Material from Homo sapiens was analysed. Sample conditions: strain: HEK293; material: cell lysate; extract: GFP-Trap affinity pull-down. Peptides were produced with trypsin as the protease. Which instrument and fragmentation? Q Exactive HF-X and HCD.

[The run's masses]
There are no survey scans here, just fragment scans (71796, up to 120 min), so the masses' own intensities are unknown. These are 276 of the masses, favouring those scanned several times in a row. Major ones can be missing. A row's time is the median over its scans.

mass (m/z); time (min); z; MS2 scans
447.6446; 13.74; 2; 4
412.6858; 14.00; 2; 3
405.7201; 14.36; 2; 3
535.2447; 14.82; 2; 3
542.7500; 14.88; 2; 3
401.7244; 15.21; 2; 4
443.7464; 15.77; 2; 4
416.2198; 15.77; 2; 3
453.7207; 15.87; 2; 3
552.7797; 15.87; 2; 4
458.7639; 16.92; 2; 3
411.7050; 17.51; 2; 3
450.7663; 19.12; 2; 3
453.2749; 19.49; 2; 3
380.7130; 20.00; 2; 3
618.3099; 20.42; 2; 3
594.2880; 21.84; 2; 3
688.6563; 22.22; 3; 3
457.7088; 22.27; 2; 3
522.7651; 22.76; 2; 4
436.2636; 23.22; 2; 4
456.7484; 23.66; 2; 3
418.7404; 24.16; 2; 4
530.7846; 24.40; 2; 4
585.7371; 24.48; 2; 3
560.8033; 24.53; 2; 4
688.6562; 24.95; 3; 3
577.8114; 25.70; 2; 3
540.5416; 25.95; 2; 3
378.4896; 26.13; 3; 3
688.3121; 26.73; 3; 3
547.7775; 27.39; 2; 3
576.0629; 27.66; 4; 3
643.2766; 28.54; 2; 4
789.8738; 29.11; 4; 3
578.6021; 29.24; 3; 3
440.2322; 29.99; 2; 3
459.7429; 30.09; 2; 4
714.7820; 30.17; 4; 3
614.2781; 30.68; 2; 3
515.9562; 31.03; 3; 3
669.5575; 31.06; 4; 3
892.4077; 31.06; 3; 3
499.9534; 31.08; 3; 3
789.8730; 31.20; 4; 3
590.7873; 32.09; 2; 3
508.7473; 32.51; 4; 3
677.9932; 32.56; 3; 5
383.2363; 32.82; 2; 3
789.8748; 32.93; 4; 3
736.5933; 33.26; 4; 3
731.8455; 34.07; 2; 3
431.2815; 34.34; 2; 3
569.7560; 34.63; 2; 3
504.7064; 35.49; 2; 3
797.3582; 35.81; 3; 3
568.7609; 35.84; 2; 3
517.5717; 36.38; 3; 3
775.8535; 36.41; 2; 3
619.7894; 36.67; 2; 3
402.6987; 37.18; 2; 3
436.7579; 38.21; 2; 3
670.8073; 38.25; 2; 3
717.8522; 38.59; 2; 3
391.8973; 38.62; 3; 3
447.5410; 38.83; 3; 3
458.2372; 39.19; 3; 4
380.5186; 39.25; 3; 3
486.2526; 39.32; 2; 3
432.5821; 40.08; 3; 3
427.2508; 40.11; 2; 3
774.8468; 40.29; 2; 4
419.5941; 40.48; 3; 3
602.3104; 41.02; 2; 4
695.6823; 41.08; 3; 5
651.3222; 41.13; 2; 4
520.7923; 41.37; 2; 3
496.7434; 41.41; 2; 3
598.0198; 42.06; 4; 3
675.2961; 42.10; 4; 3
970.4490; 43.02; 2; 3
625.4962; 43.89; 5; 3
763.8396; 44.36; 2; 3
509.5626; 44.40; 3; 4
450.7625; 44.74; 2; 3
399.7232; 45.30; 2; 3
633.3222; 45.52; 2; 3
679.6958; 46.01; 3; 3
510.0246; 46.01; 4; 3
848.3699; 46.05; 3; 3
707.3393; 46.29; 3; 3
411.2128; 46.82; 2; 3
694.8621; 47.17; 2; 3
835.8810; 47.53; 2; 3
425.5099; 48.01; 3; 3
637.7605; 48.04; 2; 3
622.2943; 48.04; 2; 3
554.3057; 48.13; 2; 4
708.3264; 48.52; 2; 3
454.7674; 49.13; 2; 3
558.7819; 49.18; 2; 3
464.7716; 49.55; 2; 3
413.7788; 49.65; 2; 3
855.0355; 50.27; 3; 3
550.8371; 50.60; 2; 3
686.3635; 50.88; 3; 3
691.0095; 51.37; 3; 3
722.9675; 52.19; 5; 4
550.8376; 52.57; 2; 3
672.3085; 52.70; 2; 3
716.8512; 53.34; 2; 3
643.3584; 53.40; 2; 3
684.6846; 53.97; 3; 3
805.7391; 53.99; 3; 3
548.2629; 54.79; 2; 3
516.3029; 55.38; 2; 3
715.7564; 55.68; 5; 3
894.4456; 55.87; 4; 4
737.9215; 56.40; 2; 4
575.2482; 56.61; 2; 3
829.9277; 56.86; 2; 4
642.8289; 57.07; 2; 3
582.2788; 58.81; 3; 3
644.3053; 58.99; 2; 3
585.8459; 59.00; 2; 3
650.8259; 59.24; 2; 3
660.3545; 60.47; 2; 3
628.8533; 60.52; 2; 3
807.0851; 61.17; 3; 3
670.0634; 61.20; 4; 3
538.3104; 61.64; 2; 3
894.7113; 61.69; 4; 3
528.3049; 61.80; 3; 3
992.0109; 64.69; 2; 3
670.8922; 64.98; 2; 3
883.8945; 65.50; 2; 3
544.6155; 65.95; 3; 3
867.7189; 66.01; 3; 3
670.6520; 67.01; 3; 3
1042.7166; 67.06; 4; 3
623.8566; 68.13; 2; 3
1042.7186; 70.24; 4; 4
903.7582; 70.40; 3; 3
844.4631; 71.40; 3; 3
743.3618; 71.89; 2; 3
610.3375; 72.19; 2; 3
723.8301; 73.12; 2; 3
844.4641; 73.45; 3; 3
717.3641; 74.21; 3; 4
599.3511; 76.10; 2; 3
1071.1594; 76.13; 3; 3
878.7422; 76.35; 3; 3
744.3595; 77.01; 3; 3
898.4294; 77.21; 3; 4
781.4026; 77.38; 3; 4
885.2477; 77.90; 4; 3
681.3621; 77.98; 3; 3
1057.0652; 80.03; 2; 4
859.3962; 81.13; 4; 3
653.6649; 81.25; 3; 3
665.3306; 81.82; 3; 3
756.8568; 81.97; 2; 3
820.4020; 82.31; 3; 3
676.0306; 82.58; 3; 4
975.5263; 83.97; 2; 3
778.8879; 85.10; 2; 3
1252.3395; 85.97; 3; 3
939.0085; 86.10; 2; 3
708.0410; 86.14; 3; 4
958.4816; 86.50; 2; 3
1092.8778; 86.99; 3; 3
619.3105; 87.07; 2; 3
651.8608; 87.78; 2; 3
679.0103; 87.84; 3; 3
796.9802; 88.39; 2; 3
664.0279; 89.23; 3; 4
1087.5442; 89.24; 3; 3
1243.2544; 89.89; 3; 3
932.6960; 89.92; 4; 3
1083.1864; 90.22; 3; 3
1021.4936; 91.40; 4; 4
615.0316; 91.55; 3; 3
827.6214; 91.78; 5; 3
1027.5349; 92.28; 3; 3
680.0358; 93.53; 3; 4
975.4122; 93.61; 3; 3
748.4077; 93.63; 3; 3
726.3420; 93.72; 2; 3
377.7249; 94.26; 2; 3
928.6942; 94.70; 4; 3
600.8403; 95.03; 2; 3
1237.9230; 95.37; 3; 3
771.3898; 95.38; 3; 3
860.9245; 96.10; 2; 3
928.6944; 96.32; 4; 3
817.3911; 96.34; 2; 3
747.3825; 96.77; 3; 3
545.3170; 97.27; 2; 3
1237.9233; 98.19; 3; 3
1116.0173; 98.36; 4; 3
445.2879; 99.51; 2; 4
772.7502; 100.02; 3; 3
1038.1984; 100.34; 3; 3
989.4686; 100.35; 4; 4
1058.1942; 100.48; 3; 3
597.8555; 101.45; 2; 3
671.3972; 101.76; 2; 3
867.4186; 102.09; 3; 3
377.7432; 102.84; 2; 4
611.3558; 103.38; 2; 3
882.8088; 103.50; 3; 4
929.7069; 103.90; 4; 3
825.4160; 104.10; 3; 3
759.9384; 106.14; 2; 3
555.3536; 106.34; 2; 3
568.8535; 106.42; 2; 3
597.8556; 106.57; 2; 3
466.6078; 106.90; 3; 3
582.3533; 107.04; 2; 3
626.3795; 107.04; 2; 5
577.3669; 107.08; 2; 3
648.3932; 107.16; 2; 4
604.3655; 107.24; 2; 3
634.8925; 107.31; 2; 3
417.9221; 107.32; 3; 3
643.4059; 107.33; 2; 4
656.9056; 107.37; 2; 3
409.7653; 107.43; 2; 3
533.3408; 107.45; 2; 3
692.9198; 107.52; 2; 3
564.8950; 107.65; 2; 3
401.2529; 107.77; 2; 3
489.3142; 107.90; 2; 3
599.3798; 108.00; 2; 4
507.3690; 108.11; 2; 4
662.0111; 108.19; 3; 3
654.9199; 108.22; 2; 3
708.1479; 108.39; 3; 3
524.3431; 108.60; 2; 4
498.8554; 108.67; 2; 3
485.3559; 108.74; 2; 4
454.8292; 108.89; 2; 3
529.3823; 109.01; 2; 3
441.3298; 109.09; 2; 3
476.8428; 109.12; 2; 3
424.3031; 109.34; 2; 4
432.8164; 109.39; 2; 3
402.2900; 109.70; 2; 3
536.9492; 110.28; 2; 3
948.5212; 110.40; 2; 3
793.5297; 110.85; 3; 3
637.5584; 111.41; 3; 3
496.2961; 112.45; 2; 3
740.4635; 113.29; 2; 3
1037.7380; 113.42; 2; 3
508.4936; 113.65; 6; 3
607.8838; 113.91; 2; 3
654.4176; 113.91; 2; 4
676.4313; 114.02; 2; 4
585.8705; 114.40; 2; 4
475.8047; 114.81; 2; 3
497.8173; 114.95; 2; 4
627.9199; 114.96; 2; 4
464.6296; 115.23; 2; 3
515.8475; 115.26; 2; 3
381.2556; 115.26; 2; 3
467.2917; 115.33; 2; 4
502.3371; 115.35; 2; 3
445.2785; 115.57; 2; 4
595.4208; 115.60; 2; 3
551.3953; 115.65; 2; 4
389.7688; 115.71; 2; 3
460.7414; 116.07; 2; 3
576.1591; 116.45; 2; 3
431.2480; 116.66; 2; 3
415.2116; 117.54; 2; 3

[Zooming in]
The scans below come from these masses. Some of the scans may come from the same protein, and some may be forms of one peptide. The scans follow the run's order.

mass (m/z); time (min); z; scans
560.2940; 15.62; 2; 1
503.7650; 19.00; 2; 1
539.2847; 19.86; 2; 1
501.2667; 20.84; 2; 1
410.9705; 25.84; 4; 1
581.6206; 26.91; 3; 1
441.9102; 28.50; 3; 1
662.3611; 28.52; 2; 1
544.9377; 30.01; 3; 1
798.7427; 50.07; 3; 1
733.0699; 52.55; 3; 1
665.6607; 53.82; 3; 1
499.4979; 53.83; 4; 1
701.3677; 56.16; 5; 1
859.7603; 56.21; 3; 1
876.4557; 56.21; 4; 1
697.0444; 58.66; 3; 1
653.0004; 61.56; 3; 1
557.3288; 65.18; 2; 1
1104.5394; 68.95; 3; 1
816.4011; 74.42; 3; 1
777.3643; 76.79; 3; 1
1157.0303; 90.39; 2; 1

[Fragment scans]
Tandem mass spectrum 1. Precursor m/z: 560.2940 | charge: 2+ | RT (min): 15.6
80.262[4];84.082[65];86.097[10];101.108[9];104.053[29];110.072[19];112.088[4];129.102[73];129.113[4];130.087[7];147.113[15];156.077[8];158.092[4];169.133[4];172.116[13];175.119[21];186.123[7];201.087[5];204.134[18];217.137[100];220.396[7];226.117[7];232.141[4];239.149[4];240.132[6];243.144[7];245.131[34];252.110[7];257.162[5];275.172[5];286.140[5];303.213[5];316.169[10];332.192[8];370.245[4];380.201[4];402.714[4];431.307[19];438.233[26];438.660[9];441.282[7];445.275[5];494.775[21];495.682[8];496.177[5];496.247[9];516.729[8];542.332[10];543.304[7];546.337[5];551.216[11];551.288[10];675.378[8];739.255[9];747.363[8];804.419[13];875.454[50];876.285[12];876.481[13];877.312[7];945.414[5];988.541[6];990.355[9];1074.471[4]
Putative peptide: MLAEEDKRK
ID confidence: 99%
Other possibilities: none in contention
Protein: Golgin subfamily A member 4 (GOLGA4, Q13439)
Peak annotations: immonium K-NH3 at 84.082; immonium L/I at 86.097; immonium K at 101.108; immonium M at 104.053; immonium R-NH3 at 112.088; y1-H2O at 129.102; immonium R at 129.113; y1-NH3 at 130.087; y1 at 147.113; internal-AE at 201.087; a2 at 217.137; b2 at 245.131; y2 at 303.213; b3 at 316.169; y6²⁺ at 402.714; y3 at 431.307; y7²⁺ at 438.233; y8²⁺ at 494.775; y4 at 546.337; precursor-H2O²⁺ at 551.288; y5 at 675.378; y6 at 804.419; y7 at 875.454; y8 at 988.541

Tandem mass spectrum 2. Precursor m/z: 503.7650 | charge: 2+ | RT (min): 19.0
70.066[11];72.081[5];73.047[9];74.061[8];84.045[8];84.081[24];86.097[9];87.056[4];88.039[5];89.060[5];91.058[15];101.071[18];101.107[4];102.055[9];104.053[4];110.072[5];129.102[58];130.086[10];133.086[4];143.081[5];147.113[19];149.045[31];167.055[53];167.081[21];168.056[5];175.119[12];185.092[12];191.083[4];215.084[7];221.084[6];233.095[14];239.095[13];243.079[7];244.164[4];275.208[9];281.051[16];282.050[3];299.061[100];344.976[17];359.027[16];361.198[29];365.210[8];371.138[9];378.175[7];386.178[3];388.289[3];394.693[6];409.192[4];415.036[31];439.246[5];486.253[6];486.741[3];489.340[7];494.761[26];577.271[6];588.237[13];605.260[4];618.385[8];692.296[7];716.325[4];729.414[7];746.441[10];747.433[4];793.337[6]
Putative peptide: EMQETLKK
ID confidence: 99%
Other possibilities: none in contention
Protein: Golgin subfamily A member 4 (GOLGA4, Q13439)
Peak annotations: immonium T at 74.061; immonium E-H2O at 84.045; immonium K-NH3 at 84.081; immonium L/I at 86.097; immonium Q at 101.071; immonium K at 101.107; a1 at 102.055; immonium M at 104.053; y1-H2O at 129.102; y1-NH3 at 130.086; y1 at 147.113; a2 at 233.095; b2-H2O at 243.079; y2 at 275.208; y6-NH3²⁺ at 365.210; b3-H2O at 371.138; y3 at 388.289; y7²⁺ at 439.246; y4 at 489.340; precursor-H2O²⁺ at 494.761; y5 at 618.385; y6-NH3 at 729.414; y6 at 746.441
Apparently also in the isolation window: NRDSDKTDTDWR (3+), giving y1 at 175.119; y2 at 361.198; b3 at 386.178; y4 at 577.271; b5 at 588.237; y5 at 692.296

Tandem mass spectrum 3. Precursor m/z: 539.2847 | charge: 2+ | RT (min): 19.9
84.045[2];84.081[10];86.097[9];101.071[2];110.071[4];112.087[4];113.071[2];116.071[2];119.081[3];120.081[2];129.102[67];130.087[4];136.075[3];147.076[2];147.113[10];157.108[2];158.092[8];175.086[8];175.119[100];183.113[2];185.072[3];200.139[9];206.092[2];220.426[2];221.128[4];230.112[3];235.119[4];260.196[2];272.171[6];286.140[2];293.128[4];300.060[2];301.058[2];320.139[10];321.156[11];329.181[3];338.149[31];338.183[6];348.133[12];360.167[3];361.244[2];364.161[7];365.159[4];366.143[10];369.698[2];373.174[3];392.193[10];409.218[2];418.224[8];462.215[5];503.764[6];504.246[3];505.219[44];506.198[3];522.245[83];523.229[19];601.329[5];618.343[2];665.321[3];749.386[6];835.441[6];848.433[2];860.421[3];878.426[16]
Putative peptide: AKEMQETLK
ID confidence: 90%
Other possibilities: none in contention
Protein: Golgin subfamily A member 4 (GOLGA4, Q13439)
Peak annotations: immonium E-H2O at 84.045; immonium K-NH3 at 84.081; immonium L/I at 86.097; immonium Q at 101.071; y1-H2O at 129.102; y1-NH3 at 130.087; y1 at 147.113; b2-NH3 at 183.113; b2 at 200.139; y2 at 260.196; b3 at 329.181; y3 at 361.244; y8²⁺ at 503.764; y5 at 618.343; y6 at 749.386; y7-H2O at 860.421; y7 at 878.426

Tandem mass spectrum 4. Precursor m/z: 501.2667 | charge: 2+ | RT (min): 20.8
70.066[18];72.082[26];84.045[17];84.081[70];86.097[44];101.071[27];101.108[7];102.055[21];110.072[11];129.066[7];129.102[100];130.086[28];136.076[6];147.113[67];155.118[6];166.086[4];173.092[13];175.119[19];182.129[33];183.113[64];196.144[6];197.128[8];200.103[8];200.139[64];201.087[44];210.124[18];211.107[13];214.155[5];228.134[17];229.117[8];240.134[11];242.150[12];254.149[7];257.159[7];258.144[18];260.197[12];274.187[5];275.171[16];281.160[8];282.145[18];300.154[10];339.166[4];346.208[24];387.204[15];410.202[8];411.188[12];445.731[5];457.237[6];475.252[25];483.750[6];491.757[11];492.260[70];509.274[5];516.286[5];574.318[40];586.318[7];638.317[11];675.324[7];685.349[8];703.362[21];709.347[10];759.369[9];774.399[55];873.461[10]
Putative peptide: QVAEVEAQK
ID confidence: 99%
Other possibilities: none in contention
Protein: Golgin subfamily A member 4 (GOLGA4, Q13439)
Peak annotations: immonium V at 72.082; immonium E-H2O at 84.045; immonium K-NH3 at 84.081; a1 at 101.071; immonium K at 101.108; immonium E at 102.055; y1-H2O at 129.102; y1-NH3 at 130.086; y1 at 147.113; internal-AE-CO at 173.092; internal-AQ at 200.103; a2 at 200.139; internal-AE at 201.087; b2-H2O at 210.124; b2-NH3 at 211.107; b2 at 228.134; internal-EV at 229.117; y2-H2O at 257.159; y2-NH3 at 258.144; y2 at 275.171; b3-H2O at 281.160; b3-NH3 at 282.145; internal-VAE at 300.154; y3 at 346.208; b4-H2O at 410.202; b4-NH3 at 411.188; y4-H2O at 457.237; y4 at 475.252; precursor-H2O²⁺ at 492.260; b5-H2O at 509.274; y5 at 574.318; b6-H2O at 638.317; y6-H2O at 685.349; y6 at 703.362; b7-H2O at 709.347; y7 at 774.399; y8 at 873.461

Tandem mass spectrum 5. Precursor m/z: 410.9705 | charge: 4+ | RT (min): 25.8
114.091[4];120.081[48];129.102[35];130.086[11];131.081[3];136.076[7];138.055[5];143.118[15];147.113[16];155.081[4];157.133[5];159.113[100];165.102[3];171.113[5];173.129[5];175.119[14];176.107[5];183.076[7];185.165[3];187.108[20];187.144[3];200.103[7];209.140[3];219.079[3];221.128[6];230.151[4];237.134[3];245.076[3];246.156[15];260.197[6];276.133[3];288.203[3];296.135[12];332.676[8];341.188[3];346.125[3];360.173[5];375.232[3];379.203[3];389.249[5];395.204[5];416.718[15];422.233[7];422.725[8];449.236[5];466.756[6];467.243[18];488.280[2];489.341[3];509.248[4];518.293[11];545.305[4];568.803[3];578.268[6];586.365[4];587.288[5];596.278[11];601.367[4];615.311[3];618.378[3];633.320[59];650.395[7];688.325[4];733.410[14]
Putative peptide: SAHVNSLAQDETKLK
ID confidence: 99%
Other possibilities: none in contention
Protein: Golgin subfamily A member 4 (GOLGA4, Q13439)
Peak annotations: y1-H2O at 129.102; y1-NH3 at 130.086; a2 at 131.081; y1 at 147.113; y2 at 260.197; b3 at 296.135; b4 at 395.204; y7-H2O²⁺ at 422.233; y7-NH3²⁺ at 422.725; y8²⁺ at 466.756; y4 at 489.341; b5 at 509.248; b6-H2O at 578.268; b6 at 596.278; y5 at 618.378; y6 at 733.410

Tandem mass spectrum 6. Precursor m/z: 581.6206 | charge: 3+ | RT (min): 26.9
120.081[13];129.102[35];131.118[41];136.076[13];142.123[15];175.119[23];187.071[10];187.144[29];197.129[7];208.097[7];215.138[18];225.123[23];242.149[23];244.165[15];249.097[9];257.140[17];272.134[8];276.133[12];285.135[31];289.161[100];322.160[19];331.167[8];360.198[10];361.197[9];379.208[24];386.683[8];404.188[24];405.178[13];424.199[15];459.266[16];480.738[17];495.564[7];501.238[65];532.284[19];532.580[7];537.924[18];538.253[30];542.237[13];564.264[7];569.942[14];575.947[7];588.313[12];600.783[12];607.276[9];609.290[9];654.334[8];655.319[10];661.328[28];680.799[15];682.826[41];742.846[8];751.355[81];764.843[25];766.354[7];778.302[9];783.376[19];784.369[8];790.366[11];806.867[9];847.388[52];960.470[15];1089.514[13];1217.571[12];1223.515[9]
Putative peptide: LQHFQELGEEKDNR
ID confidence: 99%
Other possibilities: none in contention
Protein: Golgin subfamily A member 4 (GOLGA4, Q13439)
Peak annotations: immonium F at 120.081; y1 at 175.119; internal-GE at 187.071; b2-NH3 at 225.123; b2 at 242.149; internal-HF-CO at 257.140; y2-NH3 at 272.134; internal-FQ at 276.133; internal-HF at 285.135; y2 at 289.161; y5-H2O²⁺ at 322.160; y5²⁺ at 331.167; b3-H2O at 361.197; b3 at 379.208; y6-H2O²⁺ at 386.683; y3 at 404.188; internal-FQE at 405.178; y7²⁺ at 424.199; y8²⁺ at 480.738; y12³⁺ at 501.238; y4 at 532.284; internal-HFQE at 542.237; precursor-NH3³⁺ at 575.947; y10-NH3²⁺ at 600.783; y10²⁺ at 609.290; b5 at 654.334; y5 at 661.328; y11²⁺ at 682.826; y12-NH3²⁺ at 742.846; y12²⁺ at 751.355; b6-NH3 at 766.354; b6 at 783.376; y6 at 790.366; y13-NH3²⁺ at 806.867; y7 at 847.388; y8 at 960.470; y9 at 1089.514; y10 at 1217.571

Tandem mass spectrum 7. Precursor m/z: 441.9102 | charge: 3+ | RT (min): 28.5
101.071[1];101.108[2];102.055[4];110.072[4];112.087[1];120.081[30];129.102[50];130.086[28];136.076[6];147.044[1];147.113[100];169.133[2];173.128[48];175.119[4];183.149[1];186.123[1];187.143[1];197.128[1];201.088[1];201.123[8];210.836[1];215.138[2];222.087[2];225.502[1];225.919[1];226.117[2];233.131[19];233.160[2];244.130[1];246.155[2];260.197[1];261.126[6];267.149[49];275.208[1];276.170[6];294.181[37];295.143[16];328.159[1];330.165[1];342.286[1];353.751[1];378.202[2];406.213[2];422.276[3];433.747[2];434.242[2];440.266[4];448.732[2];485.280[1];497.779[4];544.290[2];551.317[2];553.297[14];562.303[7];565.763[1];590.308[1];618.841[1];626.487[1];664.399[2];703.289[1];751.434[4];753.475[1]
Putative peptide: SLEDKSLEFKK
ID confidence: 99%
Other possibilities: none in contention
Protein: Golgin subfamily A member 4 (GOLGA4, Q13439)
Peak annotations: immonium K at 101.108; immonium E at 102.055; immonium F at 120.081; y1-H2O at 129.102; y1-NH3 at 130.086; y1 at 147.113; a2 at 173.128; b2 at 201.123; internal-DK at 244.130; y2 at 275.208; internal-FK at 276.170; b3 at 330.165; b7-H2O²⁺ at 378.202; y3 at 422.276; y7²⁺ at 440.266; y8²⁺ at 497.779; y4 at 551.317; y9-H2O²⁺ at 553.297; y9²⁺ at 562.303; y10²⁺ at 618.841; y5 at 664.399; y6 at 751.434

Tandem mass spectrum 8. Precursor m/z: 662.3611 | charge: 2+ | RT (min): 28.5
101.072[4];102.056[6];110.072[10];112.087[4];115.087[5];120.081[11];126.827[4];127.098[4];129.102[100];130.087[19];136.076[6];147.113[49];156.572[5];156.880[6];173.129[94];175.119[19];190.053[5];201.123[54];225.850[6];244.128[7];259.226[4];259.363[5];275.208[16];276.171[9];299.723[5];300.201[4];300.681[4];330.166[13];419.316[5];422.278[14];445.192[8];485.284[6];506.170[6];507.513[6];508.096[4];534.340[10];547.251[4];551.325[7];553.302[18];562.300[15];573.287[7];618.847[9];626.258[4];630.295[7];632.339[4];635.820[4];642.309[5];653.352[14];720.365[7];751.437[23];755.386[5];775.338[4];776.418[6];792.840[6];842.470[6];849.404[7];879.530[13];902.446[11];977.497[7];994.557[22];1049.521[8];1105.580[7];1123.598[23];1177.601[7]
Same neutral mass as scan 7, in a different charge state and at about the same time. Shared peaks include scan 7's b3, y1, y2, y3, y4, y6, y9²⁺ and y10²⁺.
Putative peptide: SLEDKSLEFKK
ID confidence: 99%
Other possibilities: none in contention
Protein: Golgin subfamily A member 4 (GOLGA4, Q13439)
Peak annotations: immonium E at 102.056; immonium F at 120.081; y1-H2O at 129.102; y1-NH3 at 130.087; y1 at 147.113; a2 at 173.129; b2 at 201.123; internal-DK at 244.128; y2 at 275.208; internal-FK at 276.171; b3 at 330.166; y3 at 422.278; b4 at 445.192; y4 at 551.325; y9-H2O²⁺ at 553.302; y9²⁺ at 562.300; b5 at 573.287; y10²⁺ at 618.847; b6-H2O at 642.309; precursor-H2O²⁺ at 653.352; y6 at 751.437; b7-H2O at 755.386; y7 at 879.530; b8 at 902.446; y8 at 994.557; b9 at 1049.521; y9-H2O at 1105.580; y9 at 1123.598; b10 at 1177.601

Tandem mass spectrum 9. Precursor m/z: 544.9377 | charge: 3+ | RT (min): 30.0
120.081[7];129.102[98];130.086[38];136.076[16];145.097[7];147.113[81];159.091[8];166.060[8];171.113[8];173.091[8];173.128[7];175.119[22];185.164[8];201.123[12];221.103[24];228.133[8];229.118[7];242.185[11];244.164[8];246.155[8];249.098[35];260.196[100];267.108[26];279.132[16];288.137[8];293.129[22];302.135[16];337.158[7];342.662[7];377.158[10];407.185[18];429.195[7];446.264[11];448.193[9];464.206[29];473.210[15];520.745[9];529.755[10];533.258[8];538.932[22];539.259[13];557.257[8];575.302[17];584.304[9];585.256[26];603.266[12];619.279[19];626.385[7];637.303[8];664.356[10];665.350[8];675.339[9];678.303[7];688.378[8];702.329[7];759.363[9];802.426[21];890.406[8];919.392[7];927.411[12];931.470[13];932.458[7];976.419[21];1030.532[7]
Putative peptide: EHQAHVENLEADIK
ID confidence: 99%
Other possibilities: none in contention
Protein: Golgin subfamily A member 4 (GOLGA4, Q13439)
Peak annotations: y1-H2O at 129.102; y1-NH3 at 130.086; y1 at 147.113; internal-VE-CO at 201.123; internal-NL at 228.133; internal-VE at 229.118; y2-H2O at 242.185; b2-H2O at 249.098; y2 at 260.196; b2 at 267.108; b5-H2O²⁺ at 293.129; b5²⁺ at 302.135; internal-HQA at 337.158; b6-H2O²⁺ at 342.662; b3-H2O at 377.158; b7-H2O²⁺ at 407.185; internal-LEAD at 429.195; y4 at 446.264; b4-H2O at 448.193; b8-H2O²⁺ at 464.206; b8²⁺ at 473.210; b9-H2O²⁺ at 520.745; b9²⁺ at 529.755; precursor-H2O³⁺ at 538.932; precursor-NH3³⁺ at 539.259; y5 at 575.302; y10²⁺ at 584.304; b5-H2O at 585.256; b5 at 603.266; y12-NH3²⁺ at 675.339; b12-H2O²⁺ at 678.303; y6 at 688.378; b6 at 702.329; y7 at 802.426; b8-H2O at 927.411; y8 at 931.470; y9 at 1030.532

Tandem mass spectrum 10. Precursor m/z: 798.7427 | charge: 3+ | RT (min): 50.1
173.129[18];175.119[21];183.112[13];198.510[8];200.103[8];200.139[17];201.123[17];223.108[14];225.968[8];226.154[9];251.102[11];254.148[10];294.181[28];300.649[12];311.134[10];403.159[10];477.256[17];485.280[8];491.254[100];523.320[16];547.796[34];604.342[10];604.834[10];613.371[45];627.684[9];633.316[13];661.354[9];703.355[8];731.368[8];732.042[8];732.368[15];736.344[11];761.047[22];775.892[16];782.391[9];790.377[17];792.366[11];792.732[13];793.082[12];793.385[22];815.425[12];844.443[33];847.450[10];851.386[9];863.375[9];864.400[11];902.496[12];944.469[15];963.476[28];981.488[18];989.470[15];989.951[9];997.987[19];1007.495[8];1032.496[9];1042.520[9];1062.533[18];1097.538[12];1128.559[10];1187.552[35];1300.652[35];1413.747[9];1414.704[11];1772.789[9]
Putative peptide: LSAKEDSIHILNEEYETKFK
ID confidence: 99%
Other possibilities: none in contention
Protein: Golgin subfamily A member 4 (GOLGA4, Q13439)
Peak annotations: a2 at 173.129; b2-H2O at 183.112; internal-AK at 200.139; b2 at 201.123; b3-H2O at 254.148; y2 at 294.181; b9²⁺ at 491.254; y4 at 523.320; b10²⁺ at 547.796; b11²⁺ at 604.342; b12²⁺ at 661.354; b7 at 731.368; y18³⁺ at 732.042; y19³⁺ at 761.047; y12²⁺ at 775.892; precursor-H2O³⁺ at 792.732; precursor-NH3³⁺ at 793.082; y6 at 815.425; b8 at 844.443; y7 at 944.469; b9-H2O at 963.476; b9 at 981.488; y16-NH3²⁺ at 989.470; y16²⁺ at 997.987; b18-NH3²⁺ at 1042.520; y18²⁺ at 1097.538; y9 at 1187.552; y10 at 1300.652; y11 at 1413.747

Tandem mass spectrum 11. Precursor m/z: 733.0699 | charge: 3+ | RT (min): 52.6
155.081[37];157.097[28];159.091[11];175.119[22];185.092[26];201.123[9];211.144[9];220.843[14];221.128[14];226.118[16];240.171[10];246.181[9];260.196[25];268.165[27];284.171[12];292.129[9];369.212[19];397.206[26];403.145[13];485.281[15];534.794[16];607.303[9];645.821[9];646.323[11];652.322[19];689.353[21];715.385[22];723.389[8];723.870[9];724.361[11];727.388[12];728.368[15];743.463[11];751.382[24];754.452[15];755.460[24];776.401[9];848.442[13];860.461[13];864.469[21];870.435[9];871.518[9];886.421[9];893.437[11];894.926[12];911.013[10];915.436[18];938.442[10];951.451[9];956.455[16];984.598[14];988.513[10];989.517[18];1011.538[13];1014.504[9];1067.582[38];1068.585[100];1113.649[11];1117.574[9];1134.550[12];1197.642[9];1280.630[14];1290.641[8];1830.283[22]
Putative peptide: FTQHQNTVKELQIQLELK
ID confidence: 90%
Other possibilities: none in contention
Protein: Golgin subfamily A member 4 (GOLGA4, Q13439)
Peak annotations: a2 at 221.128; y2 at 260.196; b10²⁺ at 607.303; precursor-NH3³⁺ at 727.388; y6 at 743.463; b14²⁺ at 848.442; y7 at 871.518; y15²⁺ at 911.013; b8-H2O at 938.442; b8 at 956.455; y8 at 984.598; y9 at 1113.649

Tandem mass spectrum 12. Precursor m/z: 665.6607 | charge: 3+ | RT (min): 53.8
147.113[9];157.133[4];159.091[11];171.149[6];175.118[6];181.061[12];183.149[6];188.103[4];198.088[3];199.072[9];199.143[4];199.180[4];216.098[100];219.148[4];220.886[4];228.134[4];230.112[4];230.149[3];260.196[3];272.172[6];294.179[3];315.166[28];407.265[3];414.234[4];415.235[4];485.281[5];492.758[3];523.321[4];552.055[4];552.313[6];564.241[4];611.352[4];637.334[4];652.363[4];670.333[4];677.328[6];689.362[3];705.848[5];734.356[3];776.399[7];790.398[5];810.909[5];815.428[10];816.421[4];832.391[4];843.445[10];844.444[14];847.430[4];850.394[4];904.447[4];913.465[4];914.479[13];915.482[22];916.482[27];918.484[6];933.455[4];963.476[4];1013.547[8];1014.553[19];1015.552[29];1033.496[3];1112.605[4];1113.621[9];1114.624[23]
Relative to scan 10, this peptide measures about 399.25 Da lighter. The peaks in common include scan 10's y2, y4 and y6.
Putative peptide: EDSIHILNEEYETKFK
ID confidence: 90%
Other possibilities: none in contention
Protein: Golgin subfamily A member 4 (GOLGA4, Q13439)
Peak annotations: y1 at 147.113; y2 at 294.179; y4 at 523.321; b5-H2O at 564.241; y5 at 652.363; b6-H2O at 677.328; b7-H2O at 790.398; y6 at 815.428; b8-H2O at 904.447; y15²⁺ at 933.455; b9-H2O at 1033.496

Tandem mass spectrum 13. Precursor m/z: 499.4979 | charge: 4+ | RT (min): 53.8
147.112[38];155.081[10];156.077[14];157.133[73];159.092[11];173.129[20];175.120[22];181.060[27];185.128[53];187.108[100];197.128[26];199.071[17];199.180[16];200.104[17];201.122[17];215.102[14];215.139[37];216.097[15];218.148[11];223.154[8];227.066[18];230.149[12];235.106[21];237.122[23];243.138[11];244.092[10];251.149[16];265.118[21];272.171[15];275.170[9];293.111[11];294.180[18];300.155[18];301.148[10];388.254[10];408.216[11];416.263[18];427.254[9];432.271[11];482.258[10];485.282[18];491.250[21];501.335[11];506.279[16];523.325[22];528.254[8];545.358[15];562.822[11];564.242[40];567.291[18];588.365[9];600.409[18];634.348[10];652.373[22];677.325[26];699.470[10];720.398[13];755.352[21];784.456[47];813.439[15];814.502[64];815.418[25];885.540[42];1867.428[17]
The same neutral mass as scan 12, at another charge and at about the same time. The peaks in common include scan 12's y1, y2, y4, y5 and y6.
Putative peptide: EDSIHILNEEYETKFK
ID confidence: 90%
Other possibilities: none in contention
Protein: Golgin subfamily A member 4 (GOLGA4, Q13439)
Peak annotations: y1 at 147.112; b2-H2O at 227.066; y2 at 294.180; y6²⁺ at 408.216; y4 at 523.325; y8-H2O²⁺ at 528.254; b5-H2O at 564.242; y5-H2O at 634.348; y5 at 652.373; b6-H2O at 677.325; y6 at 815.418

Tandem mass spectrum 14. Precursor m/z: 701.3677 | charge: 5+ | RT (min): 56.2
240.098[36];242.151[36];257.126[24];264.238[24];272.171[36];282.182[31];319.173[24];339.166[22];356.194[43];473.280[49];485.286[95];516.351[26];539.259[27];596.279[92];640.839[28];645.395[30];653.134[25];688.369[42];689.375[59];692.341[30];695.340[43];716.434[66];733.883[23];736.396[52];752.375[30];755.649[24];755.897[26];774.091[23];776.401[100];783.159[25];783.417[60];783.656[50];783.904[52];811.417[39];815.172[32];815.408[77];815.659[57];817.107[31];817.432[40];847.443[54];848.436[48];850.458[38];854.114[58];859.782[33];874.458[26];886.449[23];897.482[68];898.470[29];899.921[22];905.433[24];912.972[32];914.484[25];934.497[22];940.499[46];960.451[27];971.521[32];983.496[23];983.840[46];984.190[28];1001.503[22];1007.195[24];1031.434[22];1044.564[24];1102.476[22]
Putative peptide: LNQQAEELQEIHEIQLQEKEQEVAELKQK
ID confidence: 99%
Other possibilities: none in contention
Protein: Golgin subfamily A member 4 (GOLGA4, Q13439)
Peak annotations: b3-NH3 at 339.166; b3 at 356.194; y4 at 516.351; y5 at 645.395; y6 at 716.434; y18³⁺ at 736.396; y19³⁺ at 774.091; y20³⁺ at 817.107; y14²⁺ at 850.458; y21³⁺ at 859.782; y22³⁺ at 897.482; y15²⁺ at 914.484; y23³⁺ at 940.499; y25³⁺ at 1007.195

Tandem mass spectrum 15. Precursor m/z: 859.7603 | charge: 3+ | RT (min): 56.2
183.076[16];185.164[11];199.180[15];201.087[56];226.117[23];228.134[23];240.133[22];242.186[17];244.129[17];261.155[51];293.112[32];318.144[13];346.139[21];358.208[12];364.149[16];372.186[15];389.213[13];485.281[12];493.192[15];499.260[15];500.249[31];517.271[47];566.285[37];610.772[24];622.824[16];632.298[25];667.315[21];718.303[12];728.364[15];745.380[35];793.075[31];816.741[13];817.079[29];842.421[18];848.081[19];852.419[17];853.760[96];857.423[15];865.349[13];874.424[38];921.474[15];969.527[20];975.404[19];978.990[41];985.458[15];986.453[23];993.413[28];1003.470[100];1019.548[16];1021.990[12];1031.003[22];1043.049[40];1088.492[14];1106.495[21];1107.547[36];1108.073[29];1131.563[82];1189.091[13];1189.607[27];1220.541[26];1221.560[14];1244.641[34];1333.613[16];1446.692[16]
Putative peptide: EAYEKDEQINLLKEELDQQNK
ID confidence: 99%
Other possibilities: none in contention
Protein: Golgin subfamily A member 4 (GOLGA4, Q13439)
Peak annotations: b2-H2O at 183.076; b2 at 201.087; internal-IN at 228.134; internal-LK at 242.186; y2-NH3 at 244.129; y2 at 261.155; internal-YE at 293.112; b3-H2O at 346.139; b3 at 364.149; y3-NH3 at 372.186; y3 at 389.213; b4 at 493.192; y4-H2O at 499.260; y4-NH3 at 500.249; y4 at 517.271; y9²⁺ at 566.285; b10²⁺ at 610.772; y10²⁺ at 622.824; y5 at 632.298; b11²⁺ at 667.315; b6-H2O at 718.303; y6-NH3 at 728.364; y6 at 745.380; y20³⁺ at 816.741; y20³⁺ isotope at 817.079; b14²⁺ at 852.419; precursor-H2O³⁺ at 853.760; b7 at 865.349; y7 at 874.424; y15²⁺ at 921.474; b8-H2O at 975.404; y16²⁺ at 978.990; y8-H2O at 985.458; b8 at 993.413; y8 at 1003.470; b17-H2O²⁺ at 1021.990; b17²⁺ at 1031.003; y17²⁺ at 1043.049; b9-H2O at 1088.492; b9 at 1106.495; y18²⁺ at 1107.547; y9 at 1131.563; y19²⁺ at 1189.091; b10 at 1220.541; y10 at 1244.641; b11 at 1333.613; b12 at 1446.692

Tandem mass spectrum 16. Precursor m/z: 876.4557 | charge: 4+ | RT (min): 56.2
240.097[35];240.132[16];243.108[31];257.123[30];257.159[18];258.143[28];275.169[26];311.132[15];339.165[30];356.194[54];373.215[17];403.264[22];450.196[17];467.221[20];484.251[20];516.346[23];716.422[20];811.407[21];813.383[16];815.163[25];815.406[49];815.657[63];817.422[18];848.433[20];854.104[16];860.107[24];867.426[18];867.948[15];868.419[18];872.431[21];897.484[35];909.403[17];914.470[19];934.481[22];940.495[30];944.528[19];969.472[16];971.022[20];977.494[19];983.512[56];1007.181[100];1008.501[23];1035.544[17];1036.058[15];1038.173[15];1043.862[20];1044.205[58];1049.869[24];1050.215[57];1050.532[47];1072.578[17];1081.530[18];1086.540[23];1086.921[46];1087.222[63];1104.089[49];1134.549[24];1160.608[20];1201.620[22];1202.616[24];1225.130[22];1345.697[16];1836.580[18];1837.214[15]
Same neutral mass as scan 14, in a different charge state and at about the same time. Recurring here: scan 14's b3, y4, y6, y15²⁺, y22³⁺, y23³⁺ and y25³⁺.
Putative peptide: LNQQAEELQEIHEIQLQEKEQEVAELKQK
ID confidence: 99%
Other possibilities: none in contention
Protein: Golgin subfamily A member 4 (GOLGA4, Q13439)
Peak annotations: y2-H2O at 257.159; y2-NH3 at 258.143; y2 at 275.169; b3-NH3 at 339.165; b3 at 356.194; y3 at 403.264; b4-NH3 at 467.221; b4 at 484.251; y4 at 516.346; y6 at 716.422; b7 at 813.383; y22³⁺ at 897.484; y15²⁺ at 914.470; y23³⁺ at 940.495; y8 at 944.528; y16²⁺ at 971.022; y24³⁺ at 983.512; y25³⁺ at 1007.181; y17²⁺ at 1035.544; y26³⁺ at 1049.869; y9 at 1072.578; y18²⁺ at 1104.089; y19²⁺ at 1160.608; y10 at 1201.620; y10 isotope at 1202.616; y20²⁺ at 1225.130; y22²⁺ at 1345.697

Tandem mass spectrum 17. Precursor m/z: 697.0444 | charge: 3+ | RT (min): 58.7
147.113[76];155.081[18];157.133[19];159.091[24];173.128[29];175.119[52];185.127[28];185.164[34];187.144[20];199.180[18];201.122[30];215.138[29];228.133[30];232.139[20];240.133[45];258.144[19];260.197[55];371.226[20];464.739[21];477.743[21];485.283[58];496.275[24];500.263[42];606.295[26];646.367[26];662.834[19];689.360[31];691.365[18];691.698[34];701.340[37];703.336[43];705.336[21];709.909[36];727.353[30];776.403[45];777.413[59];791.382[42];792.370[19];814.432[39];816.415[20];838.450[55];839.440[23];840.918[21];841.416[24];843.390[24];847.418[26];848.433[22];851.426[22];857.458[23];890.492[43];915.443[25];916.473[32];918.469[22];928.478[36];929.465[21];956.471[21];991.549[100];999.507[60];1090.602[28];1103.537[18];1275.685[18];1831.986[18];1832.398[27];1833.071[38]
Putative peptide: KELSENINAVTLMKEELK
ID confidence: 99%
Other possibilities: none in contention
Protein: Golgin subfamily A member 4 (GOLGA4, Q13439)
Peak annotations: y1 at 147.113; b2-H2O at 240.133; b2 at 258.144; y2 at 260.197; b3 at 371.226; b8²⁺ at 464.739; y8²⁺ at 496.275; b9²⁺ at 500.263; y5 at 646.367; precursor-NH3³⁺ at 691.365; precursor-NH3³⁺ isotope at 691.698; b6 at 701.340; y6 at 777.413; b7 at 814.432; y15-NH3²⁺ at 851.426; y7 at 890.492; b8 at 928.478; y8 at 991.549; b9 at 999.507; y9 at 1090.602; y11 at 1275.685; y16 at 1831.986

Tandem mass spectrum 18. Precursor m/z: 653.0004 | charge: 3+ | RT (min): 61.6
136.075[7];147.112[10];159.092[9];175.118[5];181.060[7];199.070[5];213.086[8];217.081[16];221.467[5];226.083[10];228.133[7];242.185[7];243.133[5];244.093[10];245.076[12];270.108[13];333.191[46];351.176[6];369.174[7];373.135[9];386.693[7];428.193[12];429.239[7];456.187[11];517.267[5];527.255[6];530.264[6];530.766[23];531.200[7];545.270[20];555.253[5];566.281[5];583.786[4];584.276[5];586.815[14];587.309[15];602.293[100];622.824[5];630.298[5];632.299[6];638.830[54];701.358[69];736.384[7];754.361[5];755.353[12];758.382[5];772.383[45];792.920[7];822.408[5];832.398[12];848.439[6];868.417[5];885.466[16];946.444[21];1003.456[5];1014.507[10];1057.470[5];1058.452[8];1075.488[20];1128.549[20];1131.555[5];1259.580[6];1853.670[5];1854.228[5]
Relative to scan 15, the neutral mass is about 620.28 Da lighter. The peaks in common include scan 15's y4, y5, y8, y9, y9²⁺ and y10²⁺. Moved by the same mass: that scan's b7 to 245.076 (b2 here), b8 to 373.135 (b3 here).
Putative peptide: DEQINLLKEELDQQNK
ID confidence: 90%
Other possibilities: none in contention
Protein: Golgin subfamily A member 4 (GOLGA4, Q13439)
Peak annotations: y1 at 147.112; a2 at 217.081; b2 at 245.076; b3 at 373.135; y4 at 517.267; y9²⁺ at 566.281; y10²⁺ at 622.824; y5 at 632.299; y12²⁺ at 736.384; y13²⁺ at 792.920; y14-NH3²⁺ at 848.439; y8 at 1003.456; y9 at 1131.555

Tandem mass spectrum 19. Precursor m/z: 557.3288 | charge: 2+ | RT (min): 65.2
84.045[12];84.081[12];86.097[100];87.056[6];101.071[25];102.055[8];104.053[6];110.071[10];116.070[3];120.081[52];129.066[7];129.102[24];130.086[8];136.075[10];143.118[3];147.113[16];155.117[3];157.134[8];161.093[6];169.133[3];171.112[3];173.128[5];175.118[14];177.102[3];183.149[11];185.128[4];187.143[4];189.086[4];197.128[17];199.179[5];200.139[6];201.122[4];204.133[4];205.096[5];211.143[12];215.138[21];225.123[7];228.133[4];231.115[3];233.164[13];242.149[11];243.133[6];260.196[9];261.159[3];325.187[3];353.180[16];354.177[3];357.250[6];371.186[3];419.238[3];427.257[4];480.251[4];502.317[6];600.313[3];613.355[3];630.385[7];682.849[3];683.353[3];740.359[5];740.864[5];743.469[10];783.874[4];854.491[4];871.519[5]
Relative to scan 11, this peptide measures about 1083.54 Da lighter. The peaks in common include scan 11's y2, y6 and y7.
Putative peptide: ELQIQLELK
ID confidence: 99%
Other possibilities: none in contention
Protein: Golgin subfamily A member 4 (GOLGA4, Q13439)
Peak annotations: immonium E-H2O at 84.045; immonium K-NH3 at 84.081; immonium L/I at 86.097; immonium Q at 101.071; a1 at 102.055; y1-H2O at 129.102; y1-NH3 at 130.086; y1 at 147.113; a2 at 215.138; b2-H2O at 225.123; b2 at 243.133; y2 at 260.196; b3-H2O at 353.180; b3 at 371.186; y7-H2O²⁺ at 427.257; y4 at 502.317; y5-NH3 at 613.355; y5 at 630.385; y6 at 743.469; y7-NH3 at 854.491; y7 at 871.519

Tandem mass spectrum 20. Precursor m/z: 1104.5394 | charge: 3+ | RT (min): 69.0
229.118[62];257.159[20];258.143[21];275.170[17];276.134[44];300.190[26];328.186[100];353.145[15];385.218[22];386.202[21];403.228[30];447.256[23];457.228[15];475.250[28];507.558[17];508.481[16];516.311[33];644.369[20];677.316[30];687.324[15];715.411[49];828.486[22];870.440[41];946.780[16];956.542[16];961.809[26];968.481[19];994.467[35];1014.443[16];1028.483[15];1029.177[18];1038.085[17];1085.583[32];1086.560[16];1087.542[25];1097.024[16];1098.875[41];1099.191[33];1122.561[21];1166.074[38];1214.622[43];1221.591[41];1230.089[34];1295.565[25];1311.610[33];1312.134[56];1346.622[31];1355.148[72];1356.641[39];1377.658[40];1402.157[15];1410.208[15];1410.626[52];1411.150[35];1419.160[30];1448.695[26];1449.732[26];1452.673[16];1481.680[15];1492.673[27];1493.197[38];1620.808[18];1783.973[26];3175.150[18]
Putative peptide: LDVFQSYQSATHEQTKAYEEQLAQLQQK
ID confidence: 99%
Other possibilities: none in contention
Protein: Golgin subfamily A member 4 (GOLGA4, Q13439)
Peak annotations: b2 at 229.118; y2-H2O at 257.159; y2-NH3 at 258.143; y2 at 275.170; internal-FQ at 276.134; a3 at 300.190; b3 at 328.186; y3-H2O at 385.218; y3-NH3 at 386.202; y3 at 403.228; a4 at 447.256; b4 at 475.250; y4 at 516.311; y5 at 644.369; y6 at 715.411; y7 at 828.486; y8 at 956.542; y9 at 1085.583; precursor-NH3³⁺ at 1098.875; y19²⁺ at 1122.561; y20²⁺ at 1166.074; y10 at 1214.622; y21-NH3²⁺ at 1221.591; y21²⁺ at 1230.089; y22²⁺ at 1311.610; y23-NH3²⁺ at 1346.622; y23²⁺ at 1355.148; b12 at 1377.658; y24²⁺ at 1419.160

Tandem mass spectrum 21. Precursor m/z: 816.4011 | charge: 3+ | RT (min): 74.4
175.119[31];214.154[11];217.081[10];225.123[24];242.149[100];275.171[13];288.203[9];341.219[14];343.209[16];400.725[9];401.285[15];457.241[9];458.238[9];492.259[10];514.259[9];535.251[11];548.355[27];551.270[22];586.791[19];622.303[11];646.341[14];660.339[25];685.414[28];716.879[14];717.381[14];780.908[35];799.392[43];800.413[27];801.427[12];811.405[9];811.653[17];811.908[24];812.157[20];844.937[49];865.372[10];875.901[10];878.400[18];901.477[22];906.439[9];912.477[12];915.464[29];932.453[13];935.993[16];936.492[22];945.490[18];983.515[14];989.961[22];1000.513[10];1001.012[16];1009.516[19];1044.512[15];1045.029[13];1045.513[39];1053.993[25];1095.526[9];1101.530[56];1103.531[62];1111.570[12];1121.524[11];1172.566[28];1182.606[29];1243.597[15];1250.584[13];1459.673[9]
Putative peptide: IQVQDLMQQLEKQNSEMEQK
ID confidence: 99%
Other possibilities: none in contention
Protein: Golgin subfamily A member 4 (GOLGA4, Q13439)
Peak annotations: a2 at 214.154; b2-NH3 at 225.123; b2 at 242.149; y2 at 275.171; b3 at 341.219; internal-KQNS at 458.238; y4 at 535.251; b7-NH3 at 811.405; y7 at 865.372; y14²⁺ at 875.901; y15²⁺ at 932.453; y16²⁺ at 989.961; y17²⁺ at 1053.993; y18²⁺ at 1103.531; y9 at 1121.524; y10 at 1250.584

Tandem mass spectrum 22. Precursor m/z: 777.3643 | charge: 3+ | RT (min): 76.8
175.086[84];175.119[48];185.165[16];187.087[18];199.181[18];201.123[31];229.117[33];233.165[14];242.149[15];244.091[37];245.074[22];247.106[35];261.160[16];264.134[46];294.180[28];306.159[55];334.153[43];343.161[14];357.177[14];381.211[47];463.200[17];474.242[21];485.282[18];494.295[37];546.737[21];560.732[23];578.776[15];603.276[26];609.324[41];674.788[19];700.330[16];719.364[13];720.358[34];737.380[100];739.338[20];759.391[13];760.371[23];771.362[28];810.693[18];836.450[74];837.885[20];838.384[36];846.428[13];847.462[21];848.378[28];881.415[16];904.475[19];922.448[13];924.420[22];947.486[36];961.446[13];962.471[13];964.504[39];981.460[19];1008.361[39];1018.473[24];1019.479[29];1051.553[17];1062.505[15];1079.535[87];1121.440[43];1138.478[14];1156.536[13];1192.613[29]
Putative peptide: QYDEEKCELLDQVQDLSFK
ID confidence: 99%
Other possibilities: none in contention
Protein: Golgin subfamily A member 4 (GOLGA4, Q13439)
Peak annotations: internal-LS at 201.123; internal-LD at 229.117; internal-DQ at 244.091; internal-DE at 245.074; a2 at 264.134; y2 at 294.180; internal-DQV at 343.161; internal-LDQ at 357.177; y3 at 381.211; y8-NH3²⁺ at 474.242; y4 at 494.295; b9-H2O²⁺ at 560.732; y5 at 609.324; b11-H2O²⁺ at 674.788; y6-H2O at 719.364; y6-NH3 at 720.358; y6 at 737.380; y13-H2O²⁺ at 760.371; precursor-H2O³⁺ at 771.362; y7 at 836.450; y8-NH3 at 947.486; y16²⁺ at 962.471; y8 at 964.504; b8-NH3 at 1008.361; y9-NH3 at 1062.505; y9 at 1079.535; b9-NH3 at 1121.440; b9 at 1138.478; y10 at 1192.613

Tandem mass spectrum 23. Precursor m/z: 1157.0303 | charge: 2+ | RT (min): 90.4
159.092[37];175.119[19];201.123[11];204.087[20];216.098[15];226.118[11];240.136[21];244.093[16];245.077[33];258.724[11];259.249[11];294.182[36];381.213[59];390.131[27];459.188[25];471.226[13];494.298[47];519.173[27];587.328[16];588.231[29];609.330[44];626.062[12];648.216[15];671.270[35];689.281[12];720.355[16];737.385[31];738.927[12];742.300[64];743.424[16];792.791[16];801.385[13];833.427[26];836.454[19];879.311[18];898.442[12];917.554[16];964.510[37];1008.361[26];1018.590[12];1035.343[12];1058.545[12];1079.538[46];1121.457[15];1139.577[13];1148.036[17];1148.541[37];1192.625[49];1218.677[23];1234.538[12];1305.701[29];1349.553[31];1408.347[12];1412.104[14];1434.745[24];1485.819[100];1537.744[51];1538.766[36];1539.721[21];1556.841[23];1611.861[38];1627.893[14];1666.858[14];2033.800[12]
Compared with scan 22, this peptide measures about 17.03 Da lighter. Shared peaks include scan 22's y3, y4, y5, y6, y7, y8, y9 and y10. Moved by the same mass: scan 22's b9 to 1121.457.
Putative peptide: (pyro)-QYDEEKCELLDQVQDLSFK
ID confidence: 99%
Other possibilities: none in contention
Protein: Golgin subfamily A member 4 (GOLGA4, Q13439)
Peak annotations: internal-LS at 201.123; internal-DQ-CO at 216.098; internal-DQ at 244.093; internal-DE at 245.077; y2 at 294.182; y3 at 381.213; b3 at 390.131; y4 at 494.298; b4 at 519.173; y5 at 609.330; b5 at 648.216; y6-NH3 at 720.355; y6 at 737.385; y14²⁺ at 833.427; y7 at 836.454; b7 at 879.311; y8 at 964.510; b8 at 1008.361; y9 at 1079.538; b9 at 1121.457; precursor-H2O²⁺ at 1148.036; precursor-H2O²⁺ isotope at 1148.541; y10 at 1192.625; b10 at 1234.538; y11 at 1305.701; b11 at 1349.553; y12 at 1434.745; y13 at 1537.744

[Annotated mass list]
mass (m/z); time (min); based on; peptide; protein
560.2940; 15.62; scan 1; MLAEEDKRK; GOLGA4
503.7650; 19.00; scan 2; EMQETLKK; GOLGA4
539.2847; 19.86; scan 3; AKEMQETLK; GOLGA4
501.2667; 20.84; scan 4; QVAEVEAQK; GOLGA4
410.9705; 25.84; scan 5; SAHVNSLAQDETKLK; GOLGA4
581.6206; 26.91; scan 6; LQHFQELGEEKDNR; GOLGA4
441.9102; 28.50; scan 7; SLEDKSLEFKK; GOLGA4
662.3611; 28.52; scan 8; SLEDKSLEFKK; GOLGA4
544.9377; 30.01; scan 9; EHQAHVENLEADIK; GOLGA4
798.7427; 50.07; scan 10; LSAKEDSIHILNEEYETKFK; GOLGA4
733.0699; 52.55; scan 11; FTQHQNTVKELQIQLELK; GOLGA4
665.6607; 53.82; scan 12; EDSIHILNEEYETKFK; GOLGA4
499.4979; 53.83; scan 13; EDSIHILNEEYETKFK; GOLGA4
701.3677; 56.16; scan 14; LNQQAEELQEIHEIQLQEKEQEVAELKQK; GOLGA4
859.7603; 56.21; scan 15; EAYEKDEQINLLKEELDQQNK; GOLGA4
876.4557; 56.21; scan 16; LNQQAEELQEIHEIQLQEKEQEVAELKQK; GOLGA4
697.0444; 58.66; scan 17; KELSENINAVTLMKEELK; GOLGA4
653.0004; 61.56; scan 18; DEQINLLKEELDQQNK; GOLGA4
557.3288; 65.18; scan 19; ELQIQLELK; GOLGA4
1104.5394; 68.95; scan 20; LDVFQSYQSATHEQTKAYEEQLAQLQQK; GOLGA4
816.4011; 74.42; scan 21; IQVQDLMQQLEKQNSEMEQK; GOLGA4
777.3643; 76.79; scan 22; QYDEEKCELLDQVQDLSFK; GOLGA4
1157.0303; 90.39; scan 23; (pyro)-QYDEEKCELLDQVQDLSFK; GOLGA4

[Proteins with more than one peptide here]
- Scans 1, 2, 3, 4, 5, 6, 7, 8, 9, 10, 11, 12, 13, 14, 15, 16, 17, 18, 19, 20, 21, 22 and 23: 19 peptides of Golgin subfamily A member 4 (GOLGA4, Q13439). These scans cover residues 774-787, 800-827, 841-849, 861-880, 931-950, 963-972, 1051-1079, 1119-1133, 1162-1170, 1198-1208, 1346-1363, 1402-1420, 1453-1470, 1473-1493 and 1566-1579 of its 2230 residues.